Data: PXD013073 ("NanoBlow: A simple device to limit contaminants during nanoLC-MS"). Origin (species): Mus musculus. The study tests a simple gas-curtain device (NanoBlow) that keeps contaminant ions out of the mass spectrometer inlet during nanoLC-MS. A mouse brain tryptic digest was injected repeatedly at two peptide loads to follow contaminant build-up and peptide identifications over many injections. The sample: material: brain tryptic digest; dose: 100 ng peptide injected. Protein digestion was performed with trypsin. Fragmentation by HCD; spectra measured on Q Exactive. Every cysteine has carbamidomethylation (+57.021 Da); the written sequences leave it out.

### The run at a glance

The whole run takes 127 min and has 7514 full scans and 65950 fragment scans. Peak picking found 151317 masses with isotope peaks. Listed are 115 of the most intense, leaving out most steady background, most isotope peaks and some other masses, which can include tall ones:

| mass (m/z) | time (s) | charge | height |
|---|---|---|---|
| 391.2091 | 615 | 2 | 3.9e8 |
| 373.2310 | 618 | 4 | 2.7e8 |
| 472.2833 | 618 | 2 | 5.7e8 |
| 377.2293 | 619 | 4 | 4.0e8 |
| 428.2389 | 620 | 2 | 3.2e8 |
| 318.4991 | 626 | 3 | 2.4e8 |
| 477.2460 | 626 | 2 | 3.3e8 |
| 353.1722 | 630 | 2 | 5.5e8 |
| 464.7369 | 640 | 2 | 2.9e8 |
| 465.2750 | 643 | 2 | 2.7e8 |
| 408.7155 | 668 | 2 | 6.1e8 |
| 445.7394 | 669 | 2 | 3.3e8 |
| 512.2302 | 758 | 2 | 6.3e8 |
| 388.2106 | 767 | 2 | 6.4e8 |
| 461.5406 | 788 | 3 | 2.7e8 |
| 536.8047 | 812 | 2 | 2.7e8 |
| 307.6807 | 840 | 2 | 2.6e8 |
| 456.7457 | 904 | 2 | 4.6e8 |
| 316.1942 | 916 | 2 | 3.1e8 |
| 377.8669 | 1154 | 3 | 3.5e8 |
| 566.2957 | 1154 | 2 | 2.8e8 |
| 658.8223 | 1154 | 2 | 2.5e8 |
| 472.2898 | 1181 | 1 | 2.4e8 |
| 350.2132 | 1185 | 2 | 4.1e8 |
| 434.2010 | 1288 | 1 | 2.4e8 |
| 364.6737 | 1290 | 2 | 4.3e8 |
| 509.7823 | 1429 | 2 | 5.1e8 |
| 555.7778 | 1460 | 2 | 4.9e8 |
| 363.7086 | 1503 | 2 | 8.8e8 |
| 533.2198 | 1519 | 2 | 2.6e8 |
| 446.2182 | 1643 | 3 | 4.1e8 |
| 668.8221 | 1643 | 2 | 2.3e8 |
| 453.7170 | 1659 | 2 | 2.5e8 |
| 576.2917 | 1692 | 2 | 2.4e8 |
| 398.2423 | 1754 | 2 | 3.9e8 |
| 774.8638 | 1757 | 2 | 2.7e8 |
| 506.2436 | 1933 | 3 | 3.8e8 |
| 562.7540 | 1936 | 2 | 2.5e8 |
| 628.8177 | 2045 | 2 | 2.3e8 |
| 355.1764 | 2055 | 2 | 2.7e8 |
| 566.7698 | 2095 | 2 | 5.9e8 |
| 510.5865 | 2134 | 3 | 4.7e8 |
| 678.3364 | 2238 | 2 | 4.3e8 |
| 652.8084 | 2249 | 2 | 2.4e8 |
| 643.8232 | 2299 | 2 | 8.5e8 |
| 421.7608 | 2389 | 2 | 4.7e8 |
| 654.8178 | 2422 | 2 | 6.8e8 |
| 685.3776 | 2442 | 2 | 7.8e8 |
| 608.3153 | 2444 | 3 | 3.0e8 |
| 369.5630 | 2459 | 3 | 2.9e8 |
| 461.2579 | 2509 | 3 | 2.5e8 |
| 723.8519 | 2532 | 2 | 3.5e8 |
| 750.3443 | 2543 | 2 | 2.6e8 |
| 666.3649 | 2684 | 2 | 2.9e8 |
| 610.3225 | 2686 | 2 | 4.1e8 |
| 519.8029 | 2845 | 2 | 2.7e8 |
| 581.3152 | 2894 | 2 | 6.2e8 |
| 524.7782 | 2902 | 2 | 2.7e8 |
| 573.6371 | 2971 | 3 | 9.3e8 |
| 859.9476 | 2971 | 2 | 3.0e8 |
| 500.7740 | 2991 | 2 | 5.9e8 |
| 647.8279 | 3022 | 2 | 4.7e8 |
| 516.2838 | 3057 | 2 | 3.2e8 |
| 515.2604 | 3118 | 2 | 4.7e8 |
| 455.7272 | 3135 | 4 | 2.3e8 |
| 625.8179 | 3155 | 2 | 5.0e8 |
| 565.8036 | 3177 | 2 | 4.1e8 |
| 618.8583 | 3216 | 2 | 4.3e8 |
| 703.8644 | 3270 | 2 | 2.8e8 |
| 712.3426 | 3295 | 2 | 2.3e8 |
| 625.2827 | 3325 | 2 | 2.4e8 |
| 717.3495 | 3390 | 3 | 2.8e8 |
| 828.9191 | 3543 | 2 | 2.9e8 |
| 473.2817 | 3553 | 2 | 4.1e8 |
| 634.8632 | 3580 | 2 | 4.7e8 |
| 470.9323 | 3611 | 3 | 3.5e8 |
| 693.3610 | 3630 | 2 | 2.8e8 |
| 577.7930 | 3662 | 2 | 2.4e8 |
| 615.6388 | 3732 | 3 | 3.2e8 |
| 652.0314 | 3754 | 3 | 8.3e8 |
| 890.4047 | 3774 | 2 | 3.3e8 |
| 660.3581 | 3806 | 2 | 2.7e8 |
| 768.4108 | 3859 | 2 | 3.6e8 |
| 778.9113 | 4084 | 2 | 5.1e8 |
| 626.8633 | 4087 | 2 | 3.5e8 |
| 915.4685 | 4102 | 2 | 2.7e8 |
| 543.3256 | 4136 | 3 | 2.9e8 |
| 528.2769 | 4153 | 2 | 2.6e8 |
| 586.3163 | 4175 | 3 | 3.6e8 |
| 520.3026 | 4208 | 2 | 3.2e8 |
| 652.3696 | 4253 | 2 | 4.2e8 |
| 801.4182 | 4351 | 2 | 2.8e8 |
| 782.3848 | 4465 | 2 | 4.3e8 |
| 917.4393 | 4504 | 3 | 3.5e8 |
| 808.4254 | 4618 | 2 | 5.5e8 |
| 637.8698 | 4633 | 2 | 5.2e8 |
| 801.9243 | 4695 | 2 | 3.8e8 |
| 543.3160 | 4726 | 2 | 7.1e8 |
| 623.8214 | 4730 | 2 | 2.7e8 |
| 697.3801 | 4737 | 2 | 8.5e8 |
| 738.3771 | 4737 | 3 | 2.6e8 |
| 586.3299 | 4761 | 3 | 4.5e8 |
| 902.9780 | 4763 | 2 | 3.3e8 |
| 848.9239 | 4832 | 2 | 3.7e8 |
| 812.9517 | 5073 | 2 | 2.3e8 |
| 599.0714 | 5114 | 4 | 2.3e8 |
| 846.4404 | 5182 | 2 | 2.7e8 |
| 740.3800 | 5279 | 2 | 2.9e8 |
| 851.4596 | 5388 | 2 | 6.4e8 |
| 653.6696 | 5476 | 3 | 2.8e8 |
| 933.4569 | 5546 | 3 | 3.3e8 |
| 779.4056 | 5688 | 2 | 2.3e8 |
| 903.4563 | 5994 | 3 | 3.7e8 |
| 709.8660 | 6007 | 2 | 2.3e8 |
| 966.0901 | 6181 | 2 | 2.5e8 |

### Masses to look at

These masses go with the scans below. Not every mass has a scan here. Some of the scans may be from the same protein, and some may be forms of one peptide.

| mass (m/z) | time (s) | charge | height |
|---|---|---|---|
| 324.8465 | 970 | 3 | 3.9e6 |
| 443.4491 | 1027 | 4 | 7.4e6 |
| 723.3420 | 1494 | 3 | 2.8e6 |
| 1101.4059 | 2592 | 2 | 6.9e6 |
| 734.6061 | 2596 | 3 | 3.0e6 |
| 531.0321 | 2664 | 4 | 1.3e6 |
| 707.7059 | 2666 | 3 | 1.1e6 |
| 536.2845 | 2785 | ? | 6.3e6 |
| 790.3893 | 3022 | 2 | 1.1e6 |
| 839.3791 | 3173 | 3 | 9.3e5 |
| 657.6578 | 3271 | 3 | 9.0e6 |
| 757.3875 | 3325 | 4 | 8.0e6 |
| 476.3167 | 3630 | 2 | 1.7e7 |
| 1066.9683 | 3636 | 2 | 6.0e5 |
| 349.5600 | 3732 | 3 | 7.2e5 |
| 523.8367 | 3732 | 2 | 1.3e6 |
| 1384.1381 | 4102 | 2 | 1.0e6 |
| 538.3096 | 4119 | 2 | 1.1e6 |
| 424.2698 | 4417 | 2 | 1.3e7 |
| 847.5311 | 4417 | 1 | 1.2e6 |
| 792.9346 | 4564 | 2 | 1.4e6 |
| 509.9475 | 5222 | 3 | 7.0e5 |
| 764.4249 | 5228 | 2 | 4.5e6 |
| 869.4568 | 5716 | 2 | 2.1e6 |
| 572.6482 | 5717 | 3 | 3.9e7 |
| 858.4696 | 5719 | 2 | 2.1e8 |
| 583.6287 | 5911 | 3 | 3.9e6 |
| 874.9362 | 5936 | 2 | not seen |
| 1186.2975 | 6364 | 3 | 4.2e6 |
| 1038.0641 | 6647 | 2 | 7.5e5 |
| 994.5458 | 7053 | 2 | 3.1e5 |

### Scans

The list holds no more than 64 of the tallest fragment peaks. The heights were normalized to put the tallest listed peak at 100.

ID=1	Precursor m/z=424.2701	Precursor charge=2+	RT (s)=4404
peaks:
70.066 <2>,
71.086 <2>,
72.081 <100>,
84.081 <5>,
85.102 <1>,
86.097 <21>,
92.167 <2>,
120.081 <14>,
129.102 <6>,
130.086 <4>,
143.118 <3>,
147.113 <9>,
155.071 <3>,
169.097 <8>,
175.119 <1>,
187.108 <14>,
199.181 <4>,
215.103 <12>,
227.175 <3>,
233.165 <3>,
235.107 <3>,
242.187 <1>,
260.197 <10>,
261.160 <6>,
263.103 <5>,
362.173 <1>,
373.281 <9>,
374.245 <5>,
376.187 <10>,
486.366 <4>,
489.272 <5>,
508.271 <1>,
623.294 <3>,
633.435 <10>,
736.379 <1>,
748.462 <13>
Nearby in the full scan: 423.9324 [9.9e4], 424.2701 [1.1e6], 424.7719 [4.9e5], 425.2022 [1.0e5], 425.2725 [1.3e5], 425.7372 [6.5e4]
Fragment assignments: 72.081 = Imm-V, 86.097 = Imm-L/I, 187.108 = a2, 120.081 = Imm-F, 748.462 = y6, 215.103 = b2, 633.435 = y5, 376.187 = internal-DFI, 260.197 = y2, 147.113 = y1, 373.281 = y3, 129.102 = y1-H2O, 261.160 = internal-FI, 374.245 = internal-FIL, 263.103 = internal-DF, 489.272 = internal-DFIL, 84.081 = Imm-K-NH3, 199.181 = internal-IL-CO, 486.366 = y4, 130.086 = y1-NH3, 233.165 = internal-FI-CO, 227.175 = internal-IL, 235.107 = internal-DF-CO, 362.173 = b3, 242.187 = y2-H2O
Call: VDFILLK - 98%
Source protein: Tenascin-R (Tnr, Q8BYI9) (or a close relative)

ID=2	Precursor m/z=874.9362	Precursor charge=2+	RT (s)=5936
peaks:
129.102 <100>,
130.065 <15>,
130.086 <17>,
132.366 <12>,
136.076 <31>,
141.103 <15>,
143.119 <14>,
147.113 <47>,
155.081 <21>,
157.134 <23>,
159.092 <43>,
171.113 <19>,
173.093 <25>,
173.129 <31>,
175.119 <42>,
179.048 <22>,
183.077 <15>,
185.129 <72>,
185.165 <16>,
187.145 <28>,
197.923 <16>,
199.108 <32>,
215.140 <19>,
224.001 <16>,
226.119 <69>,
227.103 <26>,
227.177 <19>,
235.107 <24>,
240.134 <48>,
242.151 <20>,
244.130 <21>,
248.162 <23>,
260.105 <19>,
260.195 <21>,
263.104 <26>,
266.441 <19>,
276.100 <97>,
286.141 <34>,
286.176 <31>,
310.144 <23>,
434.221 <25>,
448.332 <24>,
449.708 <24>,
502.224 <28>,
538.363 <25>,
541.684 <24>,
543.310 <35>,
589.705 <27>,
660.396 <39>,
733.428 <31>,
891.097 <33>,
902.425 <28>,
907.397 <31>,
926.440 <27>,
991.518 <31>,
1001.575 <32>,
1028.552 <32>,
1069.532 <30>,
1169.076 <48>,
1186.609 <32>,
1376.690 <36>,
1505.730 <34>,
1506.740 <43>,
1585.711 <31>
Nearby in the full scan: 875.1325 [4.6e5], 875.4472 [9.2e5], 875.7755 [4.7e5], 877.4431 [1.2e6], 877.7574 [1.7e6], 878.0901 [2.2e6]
Fragment assignments: 129.102 = y1-H2O, 226.119 = b2-H2O, 147.113 = y1, 1506.740 = y13 isotope, 660.396 = y6, 1376.690 = y12, 1505.730 = y13, 1001.575 = y9, 1585.711 = b14-NH3, 502.224 = b4, 227.103 = b2-NH3, 434.221 = y4, 248.162 = y2, 244.130 = b2, 130.086 = y1-NH3
Call: DKEEDMLEVLLDATK - 99%
Source protein: Tenascin-R (Tnr, Q8BYI9)

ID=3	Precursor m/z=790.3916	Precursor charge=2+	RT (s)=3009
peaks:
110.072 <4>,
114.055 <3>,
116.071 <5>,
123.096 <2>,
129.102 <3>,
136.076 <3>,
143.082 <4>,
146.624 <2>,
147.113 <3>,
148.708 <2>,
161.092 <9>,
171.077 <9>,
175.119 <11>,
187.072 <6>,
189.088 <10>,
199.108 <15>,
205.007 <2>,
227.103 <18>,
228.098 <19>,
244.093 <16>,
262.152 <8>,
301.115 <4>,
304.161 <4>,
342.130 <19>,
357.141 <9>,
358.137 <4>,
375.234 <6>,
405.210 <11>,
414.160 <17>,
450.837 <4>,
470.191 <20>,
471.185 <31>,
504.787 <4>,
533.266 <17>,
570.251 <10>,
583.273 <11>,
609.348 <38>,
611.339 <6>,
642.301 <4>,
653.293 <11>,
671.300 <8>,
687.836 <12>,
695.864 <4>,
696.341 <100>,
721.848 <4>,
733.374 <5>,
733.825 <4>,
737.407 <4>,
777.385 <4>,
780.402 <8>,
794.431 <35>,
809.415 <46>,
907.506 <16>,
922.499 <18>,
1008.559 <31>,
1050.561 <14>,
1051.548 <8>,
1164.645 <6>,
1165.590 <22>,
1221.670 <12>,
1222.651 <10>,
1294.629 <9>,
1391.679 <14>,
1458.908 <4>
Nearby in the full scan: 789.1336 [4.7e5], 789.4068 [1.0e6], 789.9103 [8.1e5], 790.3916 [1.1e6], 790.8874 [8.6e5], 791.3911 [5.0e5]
Fragment assignments: 696.341 = y5, 809.415 = y6, 1165.590 = y9, 470.191 = internal-PEDQ, 342.130 = internal-PED, 922.499 = y7, 533.266 = y4, 1050.561 = y8, 1391.679 = y11, 687.836 = y11-NH3++, 583.273 = internal-PEDQI, 405.210 = y3, 175.119 = y1, 189.088 = b2, 171.077 = b2-H2O, 1294.629 = y10, 161.092 = a2, 304.161 = y2, 136.076 = Imm-Y
Call: STPEDQILYQTER - 99%
Source protein: Malectin (Mlec, Q6ZQI3)

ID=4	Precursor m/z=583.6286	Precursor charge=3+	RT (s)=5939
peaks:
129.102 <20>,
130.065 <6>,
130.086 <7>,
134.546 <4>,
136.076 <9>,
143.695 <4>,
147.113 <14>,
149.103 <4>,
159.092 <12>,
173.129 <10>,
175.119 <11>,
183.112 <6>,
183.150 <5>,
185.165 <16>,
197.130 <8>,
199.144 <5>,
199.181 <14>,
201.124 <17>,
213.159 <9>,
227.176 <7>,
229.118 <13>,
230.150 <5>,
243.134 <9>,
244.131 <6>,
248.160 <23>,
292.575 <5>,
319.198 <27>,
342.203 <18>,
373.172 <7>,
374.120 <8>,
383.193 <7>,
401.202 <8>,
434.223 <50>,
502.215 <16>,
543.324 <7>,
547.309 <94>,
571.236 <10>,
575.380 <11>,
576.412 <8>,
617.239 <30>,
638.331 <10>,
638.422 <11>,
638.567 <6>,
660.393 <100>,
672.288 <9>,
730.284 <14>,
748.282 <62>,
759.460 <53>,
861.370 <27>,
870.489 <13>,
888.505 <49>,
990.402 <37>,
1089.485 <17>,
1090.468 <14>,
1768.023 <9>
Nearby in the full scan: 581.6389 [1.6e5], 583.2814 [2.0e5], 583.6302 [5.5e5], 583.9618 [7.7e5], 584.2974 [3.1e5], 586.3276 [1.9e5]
The same neutral mass as scan 2, in a different charge state and at about the same time. The peaks in common include that scan's b2, b4, y1, y2, y4 and y6.
Fragment assignments: 660.393 = y6, 547.309 = y5, 748.282 = b6, 759.460 = y7, 434.223 = y4, 888.505 = y8, 990.402 = b8, 617.239 = b5, 861.370 = b7, 319.198 = y3, 248.160 = y2, 129.102 = y1-H2O, 342.203 = internal-LEV, 1089.485 = b9, 201.124 = internal-EV-CO, 502.215 = b4, 185.165 = internal-VL-CO, 199.181 = internal-LL-CO, 147.113 = y1, 870.489 = y8-H2O, 229.118 = internal-EV, 213.159 = internal-VL, 243.134 = internal-LE, 374.120 = internal-EED, 401.202 = internal-LDAT, 373.172 = b3, 227.176 = internal-LL, 130.086 = y1-NH3, 244.131 = b2, 230.150 = y2-H2O
Call: DKEEDMLEVLLDATK - 99%
Source protein: Tenascin-R (Tnr, Q8BYI9)

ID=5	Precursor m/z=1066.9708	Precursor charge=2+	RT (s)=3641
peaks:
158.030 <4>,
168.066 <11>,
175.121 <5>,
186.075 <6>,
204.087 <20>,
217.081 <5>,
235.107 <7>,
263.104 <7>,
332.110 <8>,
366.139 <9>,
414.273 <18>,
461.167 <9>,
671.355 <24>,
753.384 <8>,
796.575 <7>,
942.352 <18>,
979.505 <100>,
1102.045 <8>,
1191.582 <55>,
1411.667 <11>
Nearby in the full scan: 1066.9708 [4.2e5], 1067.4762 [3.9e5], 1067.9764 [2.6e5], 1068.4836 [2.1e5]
Fragment assignments: 979.505 = y9, 1191.582 = y11, 671.355 = y6, 414.273 = y4, 942.352 = b8, 1411.667 = y13, 461.167 = b4-H2O, 332.110 = internal-SED, 235.107 = a2, 263.104 = b2, 217.081 = internal-SE
Call: DFSEDQGYPDPPNPCPLGK - 90%
Source protein: Neuroendocrine protein 7B2 (Scg5, P12961)

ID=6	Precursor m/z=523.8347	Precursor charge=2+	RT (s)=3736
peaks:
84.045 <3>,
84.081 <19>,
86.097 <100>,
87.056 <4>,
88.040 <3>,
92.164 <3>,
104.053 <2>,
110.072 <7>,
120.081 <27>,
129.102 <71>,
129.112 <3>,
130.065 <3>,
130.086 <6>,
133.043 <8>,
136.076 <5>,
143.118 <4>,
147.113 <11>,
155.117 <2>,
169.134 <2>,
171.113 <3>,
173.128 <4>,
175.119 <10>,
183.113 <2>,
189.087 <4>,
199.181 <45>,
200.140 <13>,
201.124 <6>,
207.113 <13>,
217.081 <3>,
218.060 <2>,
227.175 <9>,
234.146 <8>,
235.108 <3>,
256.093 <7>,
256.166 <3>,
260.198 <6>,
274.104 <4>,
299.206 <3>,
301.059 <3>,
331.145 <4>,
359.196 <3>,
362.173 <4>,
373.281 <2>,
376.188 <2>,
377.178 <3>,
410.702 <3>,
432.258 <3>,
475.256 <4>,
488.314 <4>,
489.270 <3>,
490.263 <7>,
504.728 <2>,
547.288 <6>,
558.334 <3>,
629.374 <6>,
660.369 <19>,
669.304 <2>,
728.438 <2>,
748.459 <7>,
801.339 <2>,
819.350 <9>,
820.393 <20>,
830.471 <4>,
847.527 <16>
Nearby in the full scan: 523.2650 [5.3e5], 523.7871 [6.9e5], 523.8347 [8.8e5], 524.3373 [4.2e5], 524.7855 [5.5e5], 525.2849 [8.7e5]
Compared with scan 1, this peptide measures about 199.13 Da heavier. The peaks in common include scan 1's y1, y2, y3 and y6.
Fragment assignments: 86.097 = Imm-L/I, 129.102 = y1-H2O, 120.081 = Imm-F, 84.081 = Imm-K-NH3, 847.527 = y7, 200.140 = b2, 147.113 = y1, 748.459 = y6, 490.263 = internal-KVDF, 260.198 = y2, 130.086 = y1-NH3, 488.314 = y8++, 475.256 = internal-VDFI, 362.173 = internal-VDF, 88.040 = Imm-D, 299.206 = b3, 489.270 = internal-DFIL, 373.281 = y3, 183.113 = b2-NH3, 376.188 = internal-DFI
Call: AKVDFILLK - 99%
Source protein: Tenascin-R (Tnr, Q8BYI9)

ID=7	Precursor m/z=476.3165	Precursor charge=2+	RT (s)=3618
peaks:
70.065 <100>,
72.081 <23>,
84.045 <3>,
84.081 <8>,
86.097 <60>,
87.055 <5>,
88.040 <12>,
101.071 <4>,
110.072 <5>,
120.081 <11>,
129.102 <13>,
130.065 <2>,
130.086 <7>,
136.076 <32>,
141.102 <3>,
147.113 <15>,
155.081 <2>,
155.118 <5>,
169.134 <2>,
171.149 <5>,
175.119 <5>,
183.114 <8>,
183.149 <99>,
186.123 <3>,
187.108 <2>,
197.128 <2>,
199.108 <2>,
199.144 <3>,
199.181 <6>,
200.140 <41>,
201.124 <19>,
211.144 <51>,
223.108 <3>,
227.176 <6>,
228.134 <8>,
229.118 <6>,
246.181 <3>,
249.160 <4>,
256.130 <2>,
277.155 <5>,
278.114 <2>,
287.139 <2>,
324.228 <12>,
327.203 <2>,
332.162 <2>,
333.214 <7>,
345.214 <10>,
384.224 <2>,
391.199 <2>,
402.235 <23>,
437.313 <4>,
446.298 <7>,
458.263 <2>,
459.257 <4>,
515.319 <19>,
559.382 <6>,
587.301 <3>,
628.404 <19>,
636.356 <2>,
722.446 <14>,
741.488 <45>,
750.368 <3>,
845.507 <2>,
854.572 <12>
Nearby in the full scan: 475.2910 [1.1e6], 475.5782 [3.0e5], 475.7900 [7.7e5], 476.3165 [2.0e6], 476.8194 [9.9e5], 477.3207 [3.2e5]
Fragment assignments: 70.065 = Imm-P, 183.149 = a2, 86.097 = Imm-L/I, 211.144 = b2, 741.488 = y7, 402.235 = y4, 628.404 = y6, 515.319 = y5, 147.113 = y1, 129.102 = y1-H2O, 324.228 = b3, 854.572 = y8, 345.214 = y3, 84.081 = Imm-K-NH3, 130.086 = y1-NH3, 199.181 = internal-II-CO, 227.176 = internal-II, 249.160 = y5-H2O++, 437.313 = b4, 327.203 = y3-H2O, 256.130 = internal-GPT, 384.224 = y4-H2O, 199.108 = internal-PT, 155.081 = internal-GP
Call: PIIILGPTK - 90%
Source protein: Disks large homolog 4 (Dlg4, Q62108)

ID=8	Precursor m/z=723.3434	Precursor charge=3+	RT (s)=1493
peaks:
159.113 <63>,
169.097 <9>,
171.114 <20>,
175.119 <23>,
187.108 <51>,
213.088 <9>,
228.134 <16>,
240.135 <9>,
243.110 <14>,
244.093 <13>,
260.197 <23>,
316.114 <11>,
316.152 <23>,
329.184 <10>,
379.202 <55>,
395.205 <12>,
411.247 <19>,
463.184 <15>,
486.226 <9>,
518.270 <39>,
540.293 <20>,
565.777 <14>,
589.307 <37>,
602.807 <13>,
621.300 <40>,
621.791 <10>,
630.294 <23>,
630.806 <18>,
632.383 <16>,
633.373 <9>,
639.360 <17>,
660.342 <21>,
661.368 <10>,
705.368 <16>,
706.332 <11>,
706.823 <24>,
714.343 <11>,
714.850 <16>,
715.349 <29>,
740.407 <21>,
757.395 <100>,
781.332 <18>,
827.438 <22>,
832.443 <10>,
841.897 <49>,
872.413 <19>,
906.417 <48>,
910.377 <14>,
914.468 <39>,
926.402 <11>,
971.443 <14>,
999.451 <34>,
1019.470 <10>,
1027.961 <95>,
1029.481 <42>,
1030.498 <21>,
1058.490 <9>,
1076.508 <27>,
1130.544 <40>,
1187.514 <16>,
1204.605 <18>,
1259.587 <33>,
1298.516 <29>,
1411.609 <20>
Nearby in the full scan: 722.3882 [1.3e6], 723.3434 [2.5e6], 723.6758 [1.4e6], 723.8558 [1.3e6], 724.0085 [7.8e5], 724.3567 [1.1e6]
Fragment assignments: 757.395 = y8, 1027.961 = y21++, 379.202 = y8++, 841.897 = y17++, 906.417 = y18++, 518.270 = y5, 589.307 = y6, 999.451 = y20++, 706.823 = y14++, 175.119 = y1, 660.342 = y7, 171.114 = b2, 1411.609 = b14, 228.134 = b3, 244.093 = internal-GGE, 316.114 = internal-GEE, 213.088 = internal-DP, 1058.490 = y11, 240.135 = internal-PAA, 169.097 = internal-PA
Call: IGGEEGGRPQEADDPAAGSQAR - 99%
Source protein: Sphingomyelin phosphodiesterase 3 (Smpd3, Q9JJY3)

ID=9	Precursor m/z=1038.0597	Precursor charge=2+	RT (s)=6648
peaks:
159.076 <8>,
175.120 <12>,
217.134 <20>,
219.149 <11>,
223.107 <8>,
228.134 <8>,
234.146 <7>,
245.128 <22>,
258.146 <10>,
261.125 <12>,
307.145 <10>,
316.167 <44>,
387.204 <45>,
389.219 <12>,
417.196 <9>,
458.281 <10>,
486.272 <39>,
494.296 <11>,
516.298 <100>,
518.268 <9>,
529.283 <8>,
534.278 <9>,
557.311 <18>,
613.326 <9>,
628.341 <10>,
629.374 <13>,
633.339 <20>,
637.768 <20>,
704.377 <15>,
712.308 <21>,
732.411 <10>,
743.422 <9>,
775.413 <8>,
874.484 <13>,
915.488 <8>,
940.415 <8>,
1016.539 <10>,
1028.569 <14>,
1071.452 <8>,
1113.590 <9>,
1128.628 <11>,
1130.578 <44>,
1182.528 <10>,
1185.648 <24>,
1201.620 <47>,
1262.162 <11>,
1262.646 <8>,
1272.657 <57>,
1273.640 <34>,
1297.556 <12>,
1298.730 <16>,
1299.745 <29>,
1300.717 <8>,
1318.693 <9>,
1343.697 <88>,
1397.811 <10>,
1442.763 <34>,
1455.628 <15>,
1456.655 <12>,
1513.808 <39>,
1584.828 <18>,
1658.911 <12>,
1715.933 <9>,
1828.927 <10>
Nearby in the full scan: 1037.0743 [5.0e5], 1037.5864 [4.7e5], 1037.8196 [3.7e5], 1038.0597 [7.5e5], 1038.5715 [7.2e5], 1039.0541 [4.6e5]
Fragment assignments: 516.298 = y4, 1343.697 = y12, 1272.657 = y11, 1201.620 = y10, 387.204 = internal-PFAA, 316.167 = internal-PFA, 1130.578 = y9, 486.272 = internal-PFAAV, 1513.808 = y14, 1442.763 = y13, 245.128 = internal-PF, 217.134 = internal-PF-CO, 633.339 = b6, 1584.828 = y15, 557.311 = internal-PFAAVA, 874.484 = b9, 629.374 = y5, 175.120 = y1, 389.219 = internal-FAAV, 219.149 = a2, 1016.539 = y8, 732.411 = b7, 743.422 = y6, 228.134 = internal-IN
Call: FVPFAAVAAANCINIPLMR - 99%
Source protein: Sideroflexin-3 (Sfxn3, Q91V61) (or a close relative)

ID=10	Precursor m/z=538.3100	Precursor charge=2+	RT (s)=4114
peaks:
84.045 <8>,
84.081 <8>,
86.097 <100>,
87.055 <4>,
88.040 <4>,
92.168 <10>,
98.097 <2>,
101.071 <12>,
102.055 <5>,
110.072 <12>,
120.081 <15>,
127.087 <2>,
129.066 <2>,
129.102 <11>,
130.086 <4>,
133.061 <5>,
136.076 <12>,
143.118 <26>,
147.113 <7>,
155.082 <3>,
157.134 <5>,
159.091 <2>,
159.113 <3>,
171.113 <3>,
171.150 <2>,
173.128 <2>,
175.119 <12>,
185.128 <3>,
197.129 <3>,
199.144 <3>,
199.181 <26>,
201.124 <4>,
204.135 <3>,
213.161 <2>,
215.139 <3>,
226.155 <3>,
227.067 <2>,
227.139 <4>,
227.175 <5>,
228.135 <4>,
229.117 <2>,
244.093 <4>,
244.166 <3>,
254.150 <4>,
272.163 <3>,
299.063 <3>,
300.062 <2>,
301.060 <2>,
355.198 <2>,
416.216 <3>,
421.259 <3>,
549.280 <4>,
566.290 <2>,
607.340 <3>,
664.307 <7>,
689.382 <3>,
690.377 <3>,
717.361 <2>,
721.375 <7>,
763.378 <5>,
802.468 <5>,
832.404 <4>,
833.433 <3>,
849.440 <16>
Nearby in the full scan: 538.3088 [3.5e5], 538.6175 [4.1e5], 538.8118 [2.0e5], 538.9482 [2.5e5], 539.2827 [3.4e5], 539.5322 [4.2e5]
Fragment assignments: 86.097 = Imm-L/I, 199.181 = a2, 849.440 = y6, 120.081 = Imm-F, 175.119 = y1, 101.071 = Imm-Q, 84.045 = Imm-Q-NH3, 721.375 = y5, 227.175 = b2, 832.404 = y6-NH3, 87.055 = Imm-N, 421.259 = y3, 607.340 = y4, 159.091 = Imm-W
Call: LIQNWFVR - 98%
Source protein: Threonine synthase-like 1 (Thnsl1, Q8BH55)

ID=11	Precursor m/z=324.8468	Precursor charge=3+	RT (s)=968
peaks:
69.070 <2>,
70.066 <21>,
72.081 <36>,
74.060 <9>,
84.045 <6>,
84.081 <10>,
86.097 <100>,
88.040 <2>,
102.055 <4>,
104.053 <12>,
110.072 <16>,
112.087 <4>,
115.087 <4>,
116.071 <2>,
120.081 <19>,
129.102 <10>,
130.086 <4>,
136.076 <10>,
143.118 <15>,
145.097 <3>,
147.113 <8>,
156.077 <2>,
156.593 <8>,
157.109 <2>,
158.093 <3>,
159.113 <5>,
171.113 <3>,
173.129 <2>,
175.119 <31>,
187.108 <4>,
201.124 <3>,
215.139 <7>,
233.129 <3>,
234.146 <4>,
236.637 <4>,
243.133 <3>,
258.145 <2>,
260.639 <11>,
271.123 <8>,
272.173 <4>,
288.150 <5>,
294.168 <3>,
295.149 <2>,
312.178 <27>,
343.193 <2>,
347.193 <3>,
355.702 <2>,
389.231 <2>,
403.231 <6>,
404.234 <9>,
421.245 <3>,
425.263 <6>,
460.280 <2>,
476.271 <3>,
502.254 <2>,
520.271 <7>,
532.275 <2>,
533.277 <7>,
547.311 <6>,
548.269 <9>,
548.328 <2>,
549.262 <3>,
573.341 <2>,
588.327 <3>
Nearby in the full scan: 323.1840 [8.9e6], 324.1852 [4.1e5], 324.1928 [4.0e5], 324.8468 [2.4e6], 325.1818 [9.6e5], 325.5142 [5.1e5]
Fragment assignments: 86.097 = Imm-L/I, 175.119 = y1, 312.178 = y2, 70.066 = Imm-P, 110.072 = Imm-H, 104.053 = Imm-M, 136.076 = Imm-Y, 548.269 = b4, 271.123 = b2-NH3, 156.593 = y2++, 520.271 = a4, 425.263 = y3, 288.150 = b2, 112.087 = Imm-R-NH3, 421.245 = y6++, 158.093 = y1-NH3, 588.327 = y4, 294.168 = y2-H2O, 157.109 = y1-H2O, 295.149 = y2-NH3, 343.193 = y5++
Call: MRPYIHR - 99%
Source protein: Tenascin-R (Tnr, Q8BYI9)

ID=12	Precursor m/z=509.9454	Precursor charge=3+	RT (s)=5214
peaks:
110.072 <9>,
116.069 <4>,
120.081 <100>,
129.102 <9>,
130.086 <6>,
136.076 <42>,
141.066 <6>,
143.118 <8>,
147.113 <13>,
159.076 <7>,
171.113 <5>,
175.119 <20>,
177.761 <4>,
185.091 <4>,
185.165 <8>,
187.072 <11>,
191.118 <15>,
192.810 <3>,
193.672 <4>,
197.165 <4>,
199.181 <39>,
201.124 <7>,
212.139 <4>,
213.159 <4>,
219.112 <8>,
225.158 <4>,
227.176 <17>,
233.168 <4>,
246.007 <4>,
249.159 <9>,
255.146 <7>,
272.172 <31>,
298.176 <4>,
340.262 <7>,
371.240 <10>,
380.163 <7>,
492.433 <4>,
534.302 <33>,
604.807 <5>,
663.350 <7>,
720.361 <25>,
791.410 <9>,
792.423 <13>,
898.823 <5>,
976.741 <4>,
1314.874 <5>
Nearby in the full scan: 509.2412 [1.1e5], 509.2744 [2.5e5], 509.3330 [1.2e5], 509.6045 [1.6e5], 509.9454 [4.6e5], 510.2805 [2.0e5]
Fragment assignments: 120.081 = Imm-F, 136.076 = Imm-Y, 199.181 = a2, 534.302 = y4, 272.172 = y2, 720.361 = y6, 175.119 = y1, 227.176 = b2, 191.118 = internal-FA-CO, 187.072 = internal-GE, 371.240 = y3, 791.410 = y7, 219.112 = internal-FA, 255.146 = y2-NH3, 159.076 = internal-GE-CO, 663.350 = y5, 340.262 = b3
Call: LLIYSFAGEYVPR - 99%
Source protein: Tyrosine-protein phosphatase non-receptor type substrate 1 (Sirpa, P97797)

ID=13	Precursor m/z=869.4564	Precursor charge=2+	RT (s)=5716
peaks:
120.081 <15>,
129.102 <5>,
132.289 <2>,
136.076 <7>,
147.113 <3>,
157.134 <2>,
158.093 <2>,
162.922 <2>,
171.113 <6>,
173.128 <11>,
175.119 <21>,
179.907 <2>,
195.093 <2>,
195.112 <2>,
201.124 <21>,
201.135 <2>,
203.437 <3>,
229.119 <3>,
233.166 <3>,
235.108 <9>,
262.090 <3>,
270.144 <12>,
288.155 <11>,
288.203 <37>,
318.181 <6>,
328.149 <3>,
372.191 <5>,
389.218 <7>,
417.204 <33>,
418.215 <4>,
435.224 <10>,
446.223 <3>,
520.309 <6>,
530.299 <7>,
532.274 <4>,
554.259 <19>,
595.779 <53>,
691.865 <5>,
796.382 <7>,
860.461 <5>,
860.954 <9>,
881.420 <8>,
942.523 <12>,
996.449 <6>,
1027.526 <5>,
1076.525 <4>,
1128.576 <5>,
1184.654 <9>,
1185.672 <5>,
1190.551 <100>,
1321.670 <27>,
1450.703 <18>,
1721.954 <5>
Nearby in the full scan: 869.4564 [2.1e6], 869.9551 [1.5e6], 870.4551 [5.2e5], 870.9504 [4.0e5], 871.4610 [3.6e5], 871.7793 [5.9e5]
Fragment assignments: 288.203 = y2, 1321.670 = b12, 175.119 = y1, 554.259 = b5, 1450.703 = b13, 120.081 = Imm-F, 942.523 = y8, 1184.654 = y10, 796.382 = b7, 318.181 = b3, 171.113 = b2, 860.461 = precursor-H2O++, 532.274 = y4, 328.149 = internal-EPT, 158.093 = y1-NH3
Call: AVFVDLEPTVIDEIR with a sodium ion in place of a proton (+21.982 Da); the site is not settled - 90%
Source protein: Tubulin alpha-4A chain (Tuba4a, P68368)

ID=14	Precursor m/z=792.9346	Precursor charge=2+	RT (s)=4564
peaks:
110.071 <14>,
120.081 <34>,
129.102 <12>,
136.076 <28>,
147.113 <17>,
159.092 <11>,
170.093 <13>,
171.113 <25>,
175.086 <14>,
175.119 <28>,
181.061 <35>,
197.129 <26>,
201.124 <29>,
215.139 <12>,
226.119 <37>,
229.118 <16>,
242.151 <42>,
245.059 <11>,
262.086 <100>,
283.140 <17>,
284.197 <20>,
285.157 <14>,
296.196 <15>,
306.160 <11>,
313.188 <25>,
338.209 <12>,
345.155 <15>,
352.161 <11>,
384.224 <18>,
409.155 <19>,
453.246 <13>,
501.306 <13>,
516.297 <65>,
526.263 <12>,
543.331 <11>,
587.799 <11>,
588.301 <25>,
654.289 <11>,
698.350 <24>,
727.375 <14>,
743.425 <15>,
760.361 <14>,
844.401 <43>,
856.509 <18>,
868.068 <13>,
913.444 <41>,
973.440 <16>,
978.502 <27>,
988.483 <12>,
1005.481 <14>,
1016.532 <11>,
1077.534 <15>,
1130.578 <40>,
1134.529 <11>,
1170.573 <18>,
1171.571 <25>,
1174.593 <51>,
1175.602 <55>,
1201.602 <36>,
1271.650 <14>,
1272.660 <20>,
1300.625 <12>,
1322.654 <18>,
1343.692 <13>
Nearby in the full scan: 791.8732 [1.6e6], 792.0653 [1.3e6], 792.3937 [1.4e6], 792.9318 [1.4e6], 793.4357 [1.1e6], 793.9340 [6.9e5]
Compared with scan 9, the neutral mass is about 490.25 Da lighter. The peaks in common include that scan's y1, y4, y6, y8, y9, y11 and y12. Moved by the same mass: scan 9's b9 to 384.224 (b5 here).
Fragment assignments: 516.297 = y4, 242.151 = b3, 1130.578 = y9, 175.119 = y1, 313.188 = b4, 1272.660 = y11, 384.224 = b5, 856.509 = y7, 743.425 = y6, 1343.692 = y12, 306.160 = y2, 1016.532 = y8
Call: AAVAAANCINIPLMR - 99%
Source protein: Sideroflexin-3 (Sfxn3, Q91V61) (or a close relative)

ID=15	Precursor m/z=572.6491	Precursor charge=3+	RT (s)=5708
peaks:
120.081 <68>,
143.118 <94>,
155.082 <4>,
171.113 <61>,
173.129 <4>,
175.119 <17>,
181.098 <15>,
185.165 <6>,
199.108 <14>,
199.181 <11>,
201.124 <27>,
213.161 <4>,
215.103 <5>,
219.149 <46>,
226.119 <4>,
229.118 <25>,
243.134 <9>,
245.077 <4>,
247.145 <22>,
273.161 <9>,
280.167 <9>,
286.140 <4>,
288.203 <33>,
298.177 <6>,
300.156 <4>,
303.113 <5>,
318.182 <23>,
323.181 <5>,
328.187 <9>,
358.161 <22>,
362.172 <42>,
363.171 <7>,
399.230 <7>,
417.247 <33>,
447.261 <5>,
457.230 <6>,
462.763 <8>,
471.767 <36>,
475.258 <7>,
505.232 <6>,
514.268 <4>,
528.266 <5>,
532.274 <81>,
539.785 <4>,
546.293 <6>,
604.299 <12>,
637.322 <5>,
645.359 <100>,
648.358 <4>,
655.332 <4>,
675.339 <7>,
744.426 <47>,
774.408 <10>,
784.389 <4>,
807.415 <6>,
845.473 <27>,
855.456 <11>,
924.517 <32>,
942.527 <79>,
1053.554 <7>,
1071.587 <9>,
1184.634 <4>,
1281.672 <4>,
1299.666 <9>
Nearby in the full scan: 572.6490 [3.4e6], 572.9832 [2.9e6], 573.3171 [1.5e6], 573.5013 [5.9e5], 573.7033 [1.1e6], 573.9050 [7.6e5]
Relative to scan 13, the neutral mass is about 21.97 Da lighter. Shared peaks include scan 13's b2, b3, y1, y2 and y8. Shifted by that mass: scan 13's b5 to 532.274, b7 to 774.408.
Fragment assignments: 645.359 = b6, 143.118 = a2, 532.274 = b5, 942.527 = y8, 120.081 = Imm-F, 171.113 = b2, 744.426 = y6, 219.149 = internal-VF-CO, 362.172 = internal-FVD, 471.767 = y8++, 288.203 = y2, 417.247 = b4, 924.517 = y8-H2O, 201.124 = internal-TV, 845.473 = y7, 229.118 = internal-DL, 318.182 = b3, 358.161 = internal-DLE, 247.145 = internal-VF, 175.119 = y1, 181.098 = internal-PT-H2O, 199.108 = internal-PT, 774.408 = b7, 280.167 = internal-PTV-H2O, 1299.666 = b12, 243.134 = internal-LE, 1071.587 = b10, 328.187 = internal-VDL, 462.763 = y8-H2O++, 399.230 = y3-H2O, 475.258 = internal-FVDL, 1053.554 = b10-H2O, 185.165 = internal-VI-CO, 457.230 = internal-VDLE, 298.177 = internal-PTV, 323.181 = y5++, 215.103 = internal-VD, 1281.672 = b12-H2O, 245.077 = internal-DE, 173.129 = internal-TV-CO, 655.332 = internal-PTVIDE, 213.161 = internal-VI, 514.268 = b5-H2O
Call: AVFVDLEPTVIDEIR - 99%
Source protein: Tubulin alpha-4A chain (Tuba4a, P68368)

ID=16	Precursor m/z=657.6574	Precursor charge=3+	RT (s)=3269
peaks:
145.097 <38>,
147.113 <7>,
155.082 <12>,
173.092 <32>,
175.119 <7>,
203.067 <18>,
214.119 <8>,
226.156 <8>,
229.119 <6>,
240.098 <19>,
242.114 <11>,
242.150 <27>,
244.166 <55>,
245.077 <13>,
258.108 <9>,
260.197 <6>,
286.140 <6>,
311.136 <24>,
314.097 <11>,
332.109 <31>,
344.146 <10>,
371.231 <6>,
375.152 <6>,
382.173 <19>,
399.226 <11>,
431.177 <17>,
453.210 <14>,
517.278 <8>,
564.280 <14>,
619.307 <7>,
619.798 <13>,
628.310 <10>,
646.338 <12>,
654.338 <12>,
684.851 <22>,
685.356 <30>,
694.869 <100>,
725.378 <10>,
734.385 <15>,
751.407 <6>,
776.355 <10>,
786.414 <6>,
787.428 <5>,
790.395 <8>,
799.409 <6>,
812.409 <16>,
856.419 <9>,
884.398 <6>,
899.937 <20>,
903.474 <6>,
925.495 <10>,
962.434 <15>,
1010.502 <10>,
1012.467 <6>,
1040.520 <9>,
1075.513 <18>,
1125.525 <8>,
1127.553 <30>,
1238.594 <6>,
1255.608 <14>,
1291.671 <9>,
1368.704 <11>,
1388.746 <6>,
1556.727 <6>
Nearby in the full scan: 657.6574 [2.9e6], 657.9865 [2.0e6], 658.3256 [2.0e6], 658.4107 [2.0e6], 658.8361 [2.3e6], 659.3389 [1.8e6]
Fragment assignments: 244.166 = y2, 145.097 = a2, 173.092 = b2, 332.109 = internal-SDE, 1127.553 = y10, 685.356 = y12++ isotope, 242.150 = internal-LQ, 684.851 = y12++, 899.937 = y16++, 203.067 = internal-SD, 431.177 = internal-SDEV, 812.409 = y7, 734.385 = y13++, 1255.608 = y11, 564.280 = y10++, 619.798 = y11-NH3++, 245.077 = internal-DE, 654.338 = y5, 155.082 = b2-H2O, 314.097 = internal-SDE-H2O, 1368.704 = y12, 242.114 = b3-H2O, 628.310 = y11++, 725.378 = y6, 925.495 = y8, 344.146 = internal-DEV, 1040.520 = y9, 856.419 = y15++, 226.156 = y2-H2O, 790.395 = y14-NH3++, 517.278 = y4, 147.113 = y1, 619.307 = y11-H2O++, 375.152 = b4, 229.119 = internal-EV, 1238.594 = y11-NH3
Call: ATSDEVLQSDLSAHCIPK - 99%
Source protein: Protein phosphatase 1E (Ppm1e, Q80TL0)

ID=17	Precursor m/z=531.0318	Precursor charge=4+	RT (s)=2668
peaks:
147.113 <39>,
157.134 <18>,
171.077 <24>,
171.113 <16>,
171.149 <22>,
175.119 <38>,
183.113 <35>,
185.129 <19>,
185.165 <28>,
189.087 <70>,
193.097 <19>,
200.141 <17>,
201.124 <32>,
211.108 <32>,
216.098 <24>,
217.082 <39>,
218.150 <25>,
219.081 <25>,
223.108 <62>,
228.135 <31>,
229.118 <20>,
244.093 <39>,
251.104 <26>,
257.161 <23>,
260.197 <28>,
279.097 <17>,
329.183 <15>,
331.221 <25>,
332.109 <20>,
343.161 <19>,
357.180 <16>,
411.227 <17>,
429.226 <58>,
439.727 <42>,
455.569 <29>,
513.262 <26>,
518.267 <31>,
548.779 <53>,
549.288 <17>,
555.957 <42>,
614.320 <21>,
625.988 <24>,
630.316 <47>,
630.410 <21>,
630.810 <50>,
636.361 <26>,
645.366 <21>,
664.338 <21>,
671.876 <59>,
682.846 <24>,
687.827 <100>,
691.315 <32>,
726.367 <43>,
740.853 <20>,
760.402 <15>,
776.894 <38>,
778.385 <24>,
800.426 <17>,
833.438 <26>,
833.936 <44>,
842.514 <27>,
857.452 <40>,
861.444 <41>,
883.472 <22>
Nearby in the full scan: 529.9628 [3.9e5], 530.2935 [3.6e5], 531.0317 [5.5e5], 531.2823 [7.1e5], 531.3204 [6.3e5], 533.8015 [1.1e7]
Fragment assignments: 429.226 = y7++, 833.936 = y15++ isotope, 726.367 = y13++, 555.957 = y15+++, 857.452 = y7, 776.894 = y14++, 175.119 = y1, 211.108 = b2-NH3, 228.135 = b2, 518.267 = y14+++, 455.569 = y12+++, 833.438 = y15++, 682.846 = y12++, 645.366 = y5, 614.320 = y11++, 343.161 = internal-NEV, 411.227 = internal-AIEP, 200.141 = a2, 357.180 = b3, 760.402 = y6, 329.183 = a3
Call: LNEVITSHGAIEPDKDNIR - 99%
Source protein: Glycylpeptide N-tetradecanoyltransferase 2 (Nmt2, O70311)

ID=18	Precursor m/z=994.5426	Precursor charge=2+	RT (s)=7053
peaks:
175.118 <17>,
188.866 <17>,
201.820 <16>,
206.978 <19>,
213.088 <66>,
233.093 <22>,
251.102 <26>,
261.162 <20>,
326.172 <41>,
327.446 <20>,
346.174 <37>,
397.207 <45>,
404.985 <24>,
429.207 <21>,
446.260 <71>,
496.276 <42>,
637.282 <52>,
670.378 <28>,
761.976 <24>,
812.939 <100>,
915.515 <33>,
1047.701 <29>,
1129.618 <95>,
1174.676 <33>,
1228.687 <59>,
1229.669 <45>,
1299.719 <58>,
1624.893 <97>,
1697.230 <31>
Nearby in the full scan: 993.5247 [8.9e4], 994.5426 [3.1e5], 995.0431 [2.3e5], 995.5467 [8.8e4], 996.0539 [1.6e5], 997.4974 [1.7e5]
Fragment assignments: 812.939 = y15++, 1624.893 = y15, 1129.618 = y10, 446.260 = y4, 213.088 = internal-PD, 1228.687 = y11, 1299.719 = y12, 397.207 = internal-PDLA, 496.276 = internal-PDLAV, 326.172 = internal-IPD, 346.174 = b3-H2O, 915.515 = y8, 251.102 = b2, 233.093 = b2-H2O
Call: YSIPDLAVDVEQVIGLEK - 90%
Source protein: Rap guanine nucleotide exchange factor 2 (Rapgef2, Q8CHG7)

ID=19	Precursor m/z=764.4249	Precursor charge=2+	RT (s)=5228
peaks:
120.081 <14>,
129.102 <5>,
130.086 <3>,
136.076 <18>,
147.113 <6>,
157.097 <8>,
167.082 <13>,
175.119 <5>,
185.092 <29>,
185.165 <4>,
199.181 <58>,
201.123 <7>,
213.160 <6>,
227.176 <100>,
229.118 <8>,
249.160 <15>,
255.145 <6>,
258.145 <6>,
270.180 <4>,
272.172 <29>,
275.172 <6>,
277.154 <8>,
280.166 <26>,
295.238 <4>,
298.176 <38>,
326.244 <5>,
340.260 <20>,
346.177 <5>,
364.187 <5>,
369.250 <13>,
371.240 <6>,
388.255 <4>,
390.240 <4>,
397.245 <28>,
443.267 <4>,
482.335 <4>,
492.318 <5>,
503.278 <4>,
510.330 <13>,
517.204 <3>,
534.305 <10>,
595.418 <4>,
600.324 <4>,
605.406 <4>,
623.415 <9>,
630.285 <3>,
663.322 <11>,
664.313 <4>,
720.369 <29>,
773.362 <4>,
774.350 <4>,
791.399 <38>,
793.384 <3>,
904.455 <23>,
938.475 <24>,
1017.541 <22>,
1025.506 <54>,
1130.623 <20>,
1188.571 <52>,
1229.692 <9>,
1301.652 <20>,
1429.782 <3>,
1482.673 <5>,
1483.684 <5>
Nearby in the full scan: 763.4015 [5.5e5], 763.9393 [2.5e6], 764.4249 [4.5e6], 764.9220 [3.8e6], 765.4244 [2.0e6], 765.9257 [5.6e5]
Same neutral mass as scan 12, in a different charge state and at about the same time. The peaks in common include scan 12's b2, b3, y1, y2, y3, y4, y6 and y7.
Fragment assignments: 227.176 = b2, 199.181 = a2, 1025.506 = y9, 1188.571 = y10, 791.399 = y7, 720.369 = y6, 272.172 = y2, 938.475 = y8, 340.260 = b3, 1301.652 = y11, 136.076 = Imm-Y, 249.160 = internal-IY-CO, 120.081 = Imm-F, 534.305 = y4, 277.154 = internal-IY, 371.240 = y3, 255.145 = y2-NH3, 346.177 = internal-IYS-H2O, 175.119 = y1, 364.187 = internal-IYS, 390.240 = internal-LIY
Call: LLIYSFAGEYVPR - 90%
Source protein: Tyrosine-protein phosphatase non-receptor type substrate 1 (Sirpa, P97797)

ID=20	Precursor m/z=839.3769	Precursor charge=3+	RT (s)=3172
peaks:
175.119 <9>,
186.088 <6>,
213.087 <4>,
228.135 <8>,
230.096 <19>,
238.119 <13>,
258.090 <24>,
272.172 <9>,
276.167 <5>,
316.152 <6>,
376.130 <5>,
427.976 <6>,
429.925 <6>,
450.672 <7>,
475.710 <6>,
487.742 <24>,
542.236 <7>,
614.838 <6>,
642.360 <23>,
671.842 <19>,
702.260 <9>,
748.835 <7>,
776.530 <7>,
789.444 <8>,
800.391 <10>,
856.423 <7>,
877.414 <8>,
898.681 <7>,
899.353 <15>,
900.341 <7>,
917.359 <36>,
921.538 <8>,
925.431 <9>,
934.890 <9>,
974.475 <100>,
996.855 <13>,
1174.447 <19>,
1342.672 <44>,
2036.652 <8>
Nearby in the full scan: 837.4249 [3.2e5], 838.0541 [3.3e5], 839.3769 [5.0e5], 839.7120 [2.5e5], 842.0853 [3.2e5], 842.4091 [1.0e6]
Fragment assignments: 974.475 = y8, 1342.672 = y12, 917.359 = b8, 258.090 = internal-PC, 487.742 = y8++, 671.842 = y12++, 230.096 = internal-PC-CO, 1174.447 = b10, 899.353 = b8-H2O, 800.391 = y14++, 702.260 = b6, 175.119 = y1, 877.414 = y7, 900.341 = b8-NH3, 542.236 = b5, 450.672 = b8-NH3++, 276.167 = y2, 376.130 = internal-CSQ, 213.087 = b4-H2O++
Call: MHSSVCSQPCPGTLPCALQETR - 90%
Source protein: Actin-binding LIM protein 2 (Ablim2, E9Q0W6)

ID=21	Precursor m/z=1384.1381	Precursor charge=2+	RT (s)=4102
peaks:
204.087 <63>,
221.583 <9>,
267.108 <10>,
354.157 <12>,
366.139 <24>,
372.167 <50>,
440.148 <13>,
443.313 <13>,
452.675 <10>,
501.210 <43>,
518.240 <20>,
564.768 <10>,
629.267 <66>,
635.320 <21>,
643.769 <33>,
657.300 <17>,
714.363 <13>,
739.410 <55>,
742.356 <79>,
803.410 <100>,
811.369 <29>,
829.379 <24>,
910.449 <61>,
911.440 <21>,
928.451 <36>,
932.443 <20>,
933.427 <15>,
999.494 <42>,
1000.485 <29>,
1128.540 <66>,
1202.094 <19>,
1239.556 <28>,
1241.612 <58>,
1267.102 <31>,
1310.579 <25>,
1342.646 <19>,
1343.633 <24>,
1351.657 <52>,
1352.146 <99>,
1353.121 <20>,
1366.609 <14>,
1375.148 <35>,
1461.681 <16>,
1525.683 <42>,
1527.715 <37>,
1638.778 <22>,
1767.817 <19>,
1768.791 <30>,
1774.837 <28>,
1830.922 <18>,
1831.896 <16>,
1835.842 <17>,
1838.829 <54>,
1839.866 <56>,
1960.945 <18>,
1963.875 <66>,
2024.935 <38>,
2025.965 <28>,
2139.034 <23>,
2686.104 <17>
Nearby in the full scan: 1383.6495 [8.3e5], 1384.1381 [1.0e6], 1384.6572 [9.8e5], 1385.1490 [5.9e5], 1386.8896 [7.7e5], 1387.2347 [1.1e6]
Fragment assignments: 803.410 = y7, 742.356 = b6, 629.267 = b5, 1963.875 = b17, 1128.540 = b10, 910.449 = b8-H2O, 1241.612 = b11, 739.410 = y7-CH4SO, 1838.829 = y16, 372.167 = b3, 501.210 = b4, 999.494 = b9, 1525.683 = y13, 2024.935 = y18, 1527.715 = b14, 928.451 = b8, 1375.148 = precursor-NH3++, 811.369 = b7-H2O, 1774.837 = y16-CH4SO, 1239.556 = y10, 1310.579 = y11, 829.379 = b7, 1638.778 = y14, 635.320 = y5, 911.440 = b8-NH3, 932.443 = y8, 1767.817 = y15, 1342.646 = b12, 1960.945 = y18-CH4SO, 657.300 = internal-PANQM[+15.9949]V, 1461.681 = y13-CH4SO, 354.157 = b3-H2O, 267.108 = internal-HE
Call: AYHEQLSVAEITNACFEPANQM[+15.9949]VK picked at isotope +1 - 90%
Source protein: Tubulin alpha-4A chain (Tuba4a, P68368) (or a close relative)

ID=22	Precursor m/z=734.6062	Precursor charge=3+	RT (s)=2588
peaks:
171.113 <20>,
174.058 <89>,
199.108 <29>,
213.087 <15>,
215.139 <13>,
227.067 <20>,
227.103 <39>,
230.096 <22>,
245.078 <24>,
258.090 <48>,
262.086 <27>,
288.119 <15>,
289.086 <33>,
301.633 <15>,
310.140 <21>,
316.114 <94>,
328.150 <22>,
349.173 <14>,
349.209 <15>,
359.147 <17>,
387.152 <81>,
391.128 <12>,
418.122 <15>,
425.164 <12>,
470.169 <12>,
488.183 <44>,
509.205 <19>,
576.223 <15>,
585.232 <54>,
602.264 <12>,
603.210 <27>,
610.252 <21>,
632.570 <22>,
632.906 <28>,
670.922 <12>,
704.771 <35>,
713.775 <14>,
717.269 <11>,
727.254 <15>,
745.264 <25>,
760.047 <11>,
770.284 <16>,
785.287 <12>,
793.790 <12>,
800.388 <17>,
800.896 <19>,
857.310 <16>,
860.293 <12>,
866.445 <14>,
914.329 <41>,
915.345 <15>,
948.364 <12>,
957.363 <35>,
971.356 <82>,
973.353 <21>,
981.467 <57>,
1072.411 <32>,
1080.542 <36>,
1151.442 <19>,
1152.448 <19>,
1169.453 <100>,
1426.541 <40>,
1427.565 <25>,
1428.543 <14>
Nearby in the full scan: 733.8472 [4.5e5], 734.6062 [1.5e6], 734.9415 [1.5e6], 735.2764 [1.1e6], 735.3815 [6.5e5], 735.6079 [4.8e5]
Fragment assignments: 1169.453 = y11, 174.058 = b1, 971.356 = y9, 585.232 = y11++, 258.090 = internal-CP, 488.183 = internal-PETC, 914.329 = y8, 1426.541 = y13, 227.103 = internal-PE, 957.363 = y17++, 704.771 = y13-H2O++, 289.086 = b2, 1072.411 = y10, 199.108 = internal-PT, 262.086 = internal-TC, 745.264 = internal-PETCPC, 328.150 = internal-PET, 230.096 = internal-CP-CO, 610.252 = y5, 310.140 = internal-PET-H2O, 171.113 = internal-PT-CO, 1152.448 = y11-H2O isotope, 1151.442 = y11-H2O, 509.205 = y4, 857.310 = y7, 770.284 = y6, 418.122 = internal-CPC, 213.087 = internal-DP, 576.223 = y11-H2O++, 713.775 = y13++, 349.173 = y3, 793.790 = y14++, 948.364 = y17-H2O++, 391.128 = internal-ETC
Call: [+42.0106]-MDPETCPCPTGGSCTCSDK - 99%
Source protein: Metallothionein-3 (Mt3, P28184)

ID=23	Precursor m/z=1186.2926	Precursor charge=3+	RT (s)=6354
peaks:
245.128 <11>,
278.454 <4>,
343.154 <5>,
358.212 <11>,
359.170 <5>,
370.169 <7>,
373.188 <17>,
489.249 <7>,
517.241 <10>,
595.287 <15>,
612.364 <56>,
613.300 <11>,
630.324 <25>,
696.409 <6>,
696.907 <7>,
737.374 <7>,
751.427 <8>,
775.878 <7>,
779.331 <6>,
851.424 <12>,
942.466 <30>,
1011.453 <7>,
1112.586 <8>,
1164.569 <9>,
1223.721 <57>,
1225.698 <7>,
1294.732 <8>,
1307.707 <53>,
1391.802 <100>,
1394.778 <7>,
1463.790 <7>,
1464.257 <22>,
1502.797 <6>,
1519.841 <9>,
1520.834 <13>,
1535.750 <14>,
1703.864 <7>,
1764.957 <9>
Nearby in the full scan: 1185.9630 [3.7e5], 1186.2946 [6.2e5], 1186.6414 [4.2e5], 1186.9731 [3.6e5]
Fragment assignments: 1391.802 = y13, 1223.721 = y11, 612.364 = y11++, 942.466 = b10, 630.324 = b6, 1464.257 = y29++, 1520.834 = y14, 245.128 = a3, 613.300 = b6-NH3, 358.212 = internal-PFL, 517.241 = b5, 1764.957 = y16, 1294.732 = y12, 696.907 = y13++ isotope, 370.169 = b4, 696.409 = y13++, 359.170 = internal-NPF
Call: ASNPFLPSGAPPTGPSVTNPFQ[+0.9840]PAPPATLTLNQLR - 55% or ASNPFLPSGAPPTGPSVTNPFQPAPPATLTLNQLR picked at isotope +1 - 30%
The 1 Da shift has two readings: isotope or deamidation.
Source protein: Epsin-1 (Epn1, Q80VP1)

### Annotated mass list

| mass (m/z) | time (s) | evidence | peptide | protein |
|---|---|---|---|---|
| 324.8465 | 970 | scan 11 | MRPYIHR | Tnr |
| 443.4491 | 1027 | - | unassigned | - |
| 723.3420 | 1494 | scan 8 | IGGEEGGRPQEADDPAAGSQAR | Smpd3 |
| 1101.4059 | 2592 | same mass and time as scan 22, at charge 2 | [+42.0106]-MDPETCPCPTGGSCTCSDK | Mt3 |
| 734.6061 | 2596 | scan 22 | [+42.0106]-MDPETCPCPTGGSCTCSDK | Mt3 |
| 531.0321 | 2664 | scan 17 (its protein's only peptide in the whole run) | LNEVITSHGAIEPDKDNIR | Nmt2 (rests on one peptide) |
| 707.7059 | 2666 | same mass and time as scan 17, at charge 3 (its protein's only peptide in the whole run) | LNEVITSHGAIEPDKDNIR | Nmt2 (rests on one peptide) |
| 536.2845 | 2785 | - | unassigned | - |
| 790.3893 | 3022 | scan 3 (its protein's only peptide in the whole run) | STPEDQILYQTER | Mlec (rests on one peptide) |
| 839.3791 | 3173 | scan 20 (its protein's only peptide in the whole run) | MHSSVCSQPCPGTLPCALQETR | Ablim2 (rests on one peptide) |
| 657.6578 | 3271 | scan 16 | ATSDEVLQSDLSAHCIPK | Ppm1e |
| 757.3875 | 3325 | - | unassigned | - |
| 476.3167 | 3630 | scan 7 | PIIILGPTK | Dlg4 |
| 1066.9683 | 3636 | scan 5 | DFSEDQGYPDPPNPCPLGK | Scg5 |
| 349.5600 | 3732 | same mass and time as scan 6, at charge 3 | AKVDFILLK | Tnr |
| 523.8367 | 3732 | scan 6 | AKVDFILLK | Tnr |
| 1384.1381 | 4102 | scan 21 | AYHEQLSVAEITNACFEPANQM[+15.9949]VK picked at isotope +1 | Tuba4a (or a close relative) |
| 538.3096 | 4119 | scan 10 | LIQNWFVR | Thnsl1 |
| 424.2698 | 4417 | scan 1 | VDFILLK | Tnr (or a close relative) |
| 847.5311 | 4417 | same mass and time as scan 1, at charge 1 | VDFILLK | Tnr (or a close relative) |
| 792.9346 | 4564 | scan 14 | AAVAAANCINIPLMR | Sfxn3 (or a close relative) |
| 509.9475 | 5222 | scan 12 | LLIYSFAGEYVPR | Sirpa |
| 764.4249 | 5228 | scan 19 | LLIYSFAGEYVPR | Sirpa |
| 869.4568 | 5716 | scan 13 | AVFVDLEPTVIDEIR plus a sodium ion in place of a proton (+21.982 Da), site not determined | Tuba4a |
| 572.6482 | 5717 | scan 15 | AVFVDLEPTVIDEIR | Tuba4a |
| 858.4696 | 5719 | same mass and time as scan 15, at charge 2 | AVFVDLEPTVIDEIR | Tuba4a |
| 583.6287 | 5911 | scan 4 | DKEEDMLEVLLDATK | Tnr |
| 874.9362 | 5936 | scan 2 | DKEEDMLEVLLDATK | Tnr |
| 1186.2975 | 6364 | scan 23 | ASNPFLPSGAPPTGPSVTNPFQ[+0.9840]PAPPATLTLNQLR (uncertain) | Epn1 |
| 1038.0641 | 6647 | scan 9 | FVPFAAVAAANCINIPLMR | Sfxn3 (or a close relative) |
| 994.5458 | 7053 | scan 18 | YSIPDLAVDVEQVIGLEK | Rapgef2 |

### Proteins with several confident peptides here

- Scans 1, 2, 4, 6 and 11: 4 peptides of Tenascin-R (Tnr, Q8BYI9). These scans cover residues 529-537, 812-826 and 1340-1346 of its 1358 residues. 1 of the peptides could also come from a close relative.
- Scans 9 and 14: 2 peptides of Sideroflexin-3 (Sfxn3, Q91V61). These scans cover residues 178-196 of its 321 residues. Each could also come from a close relative.
- Scans 13, 15 and 21: 2 peptides of Tubulin alpha-4A chain (Tuba4a, P68368). These scans cover residues 65-79 and 281-304 of its 448 residues. 1 of the peptides could also come from a close relative.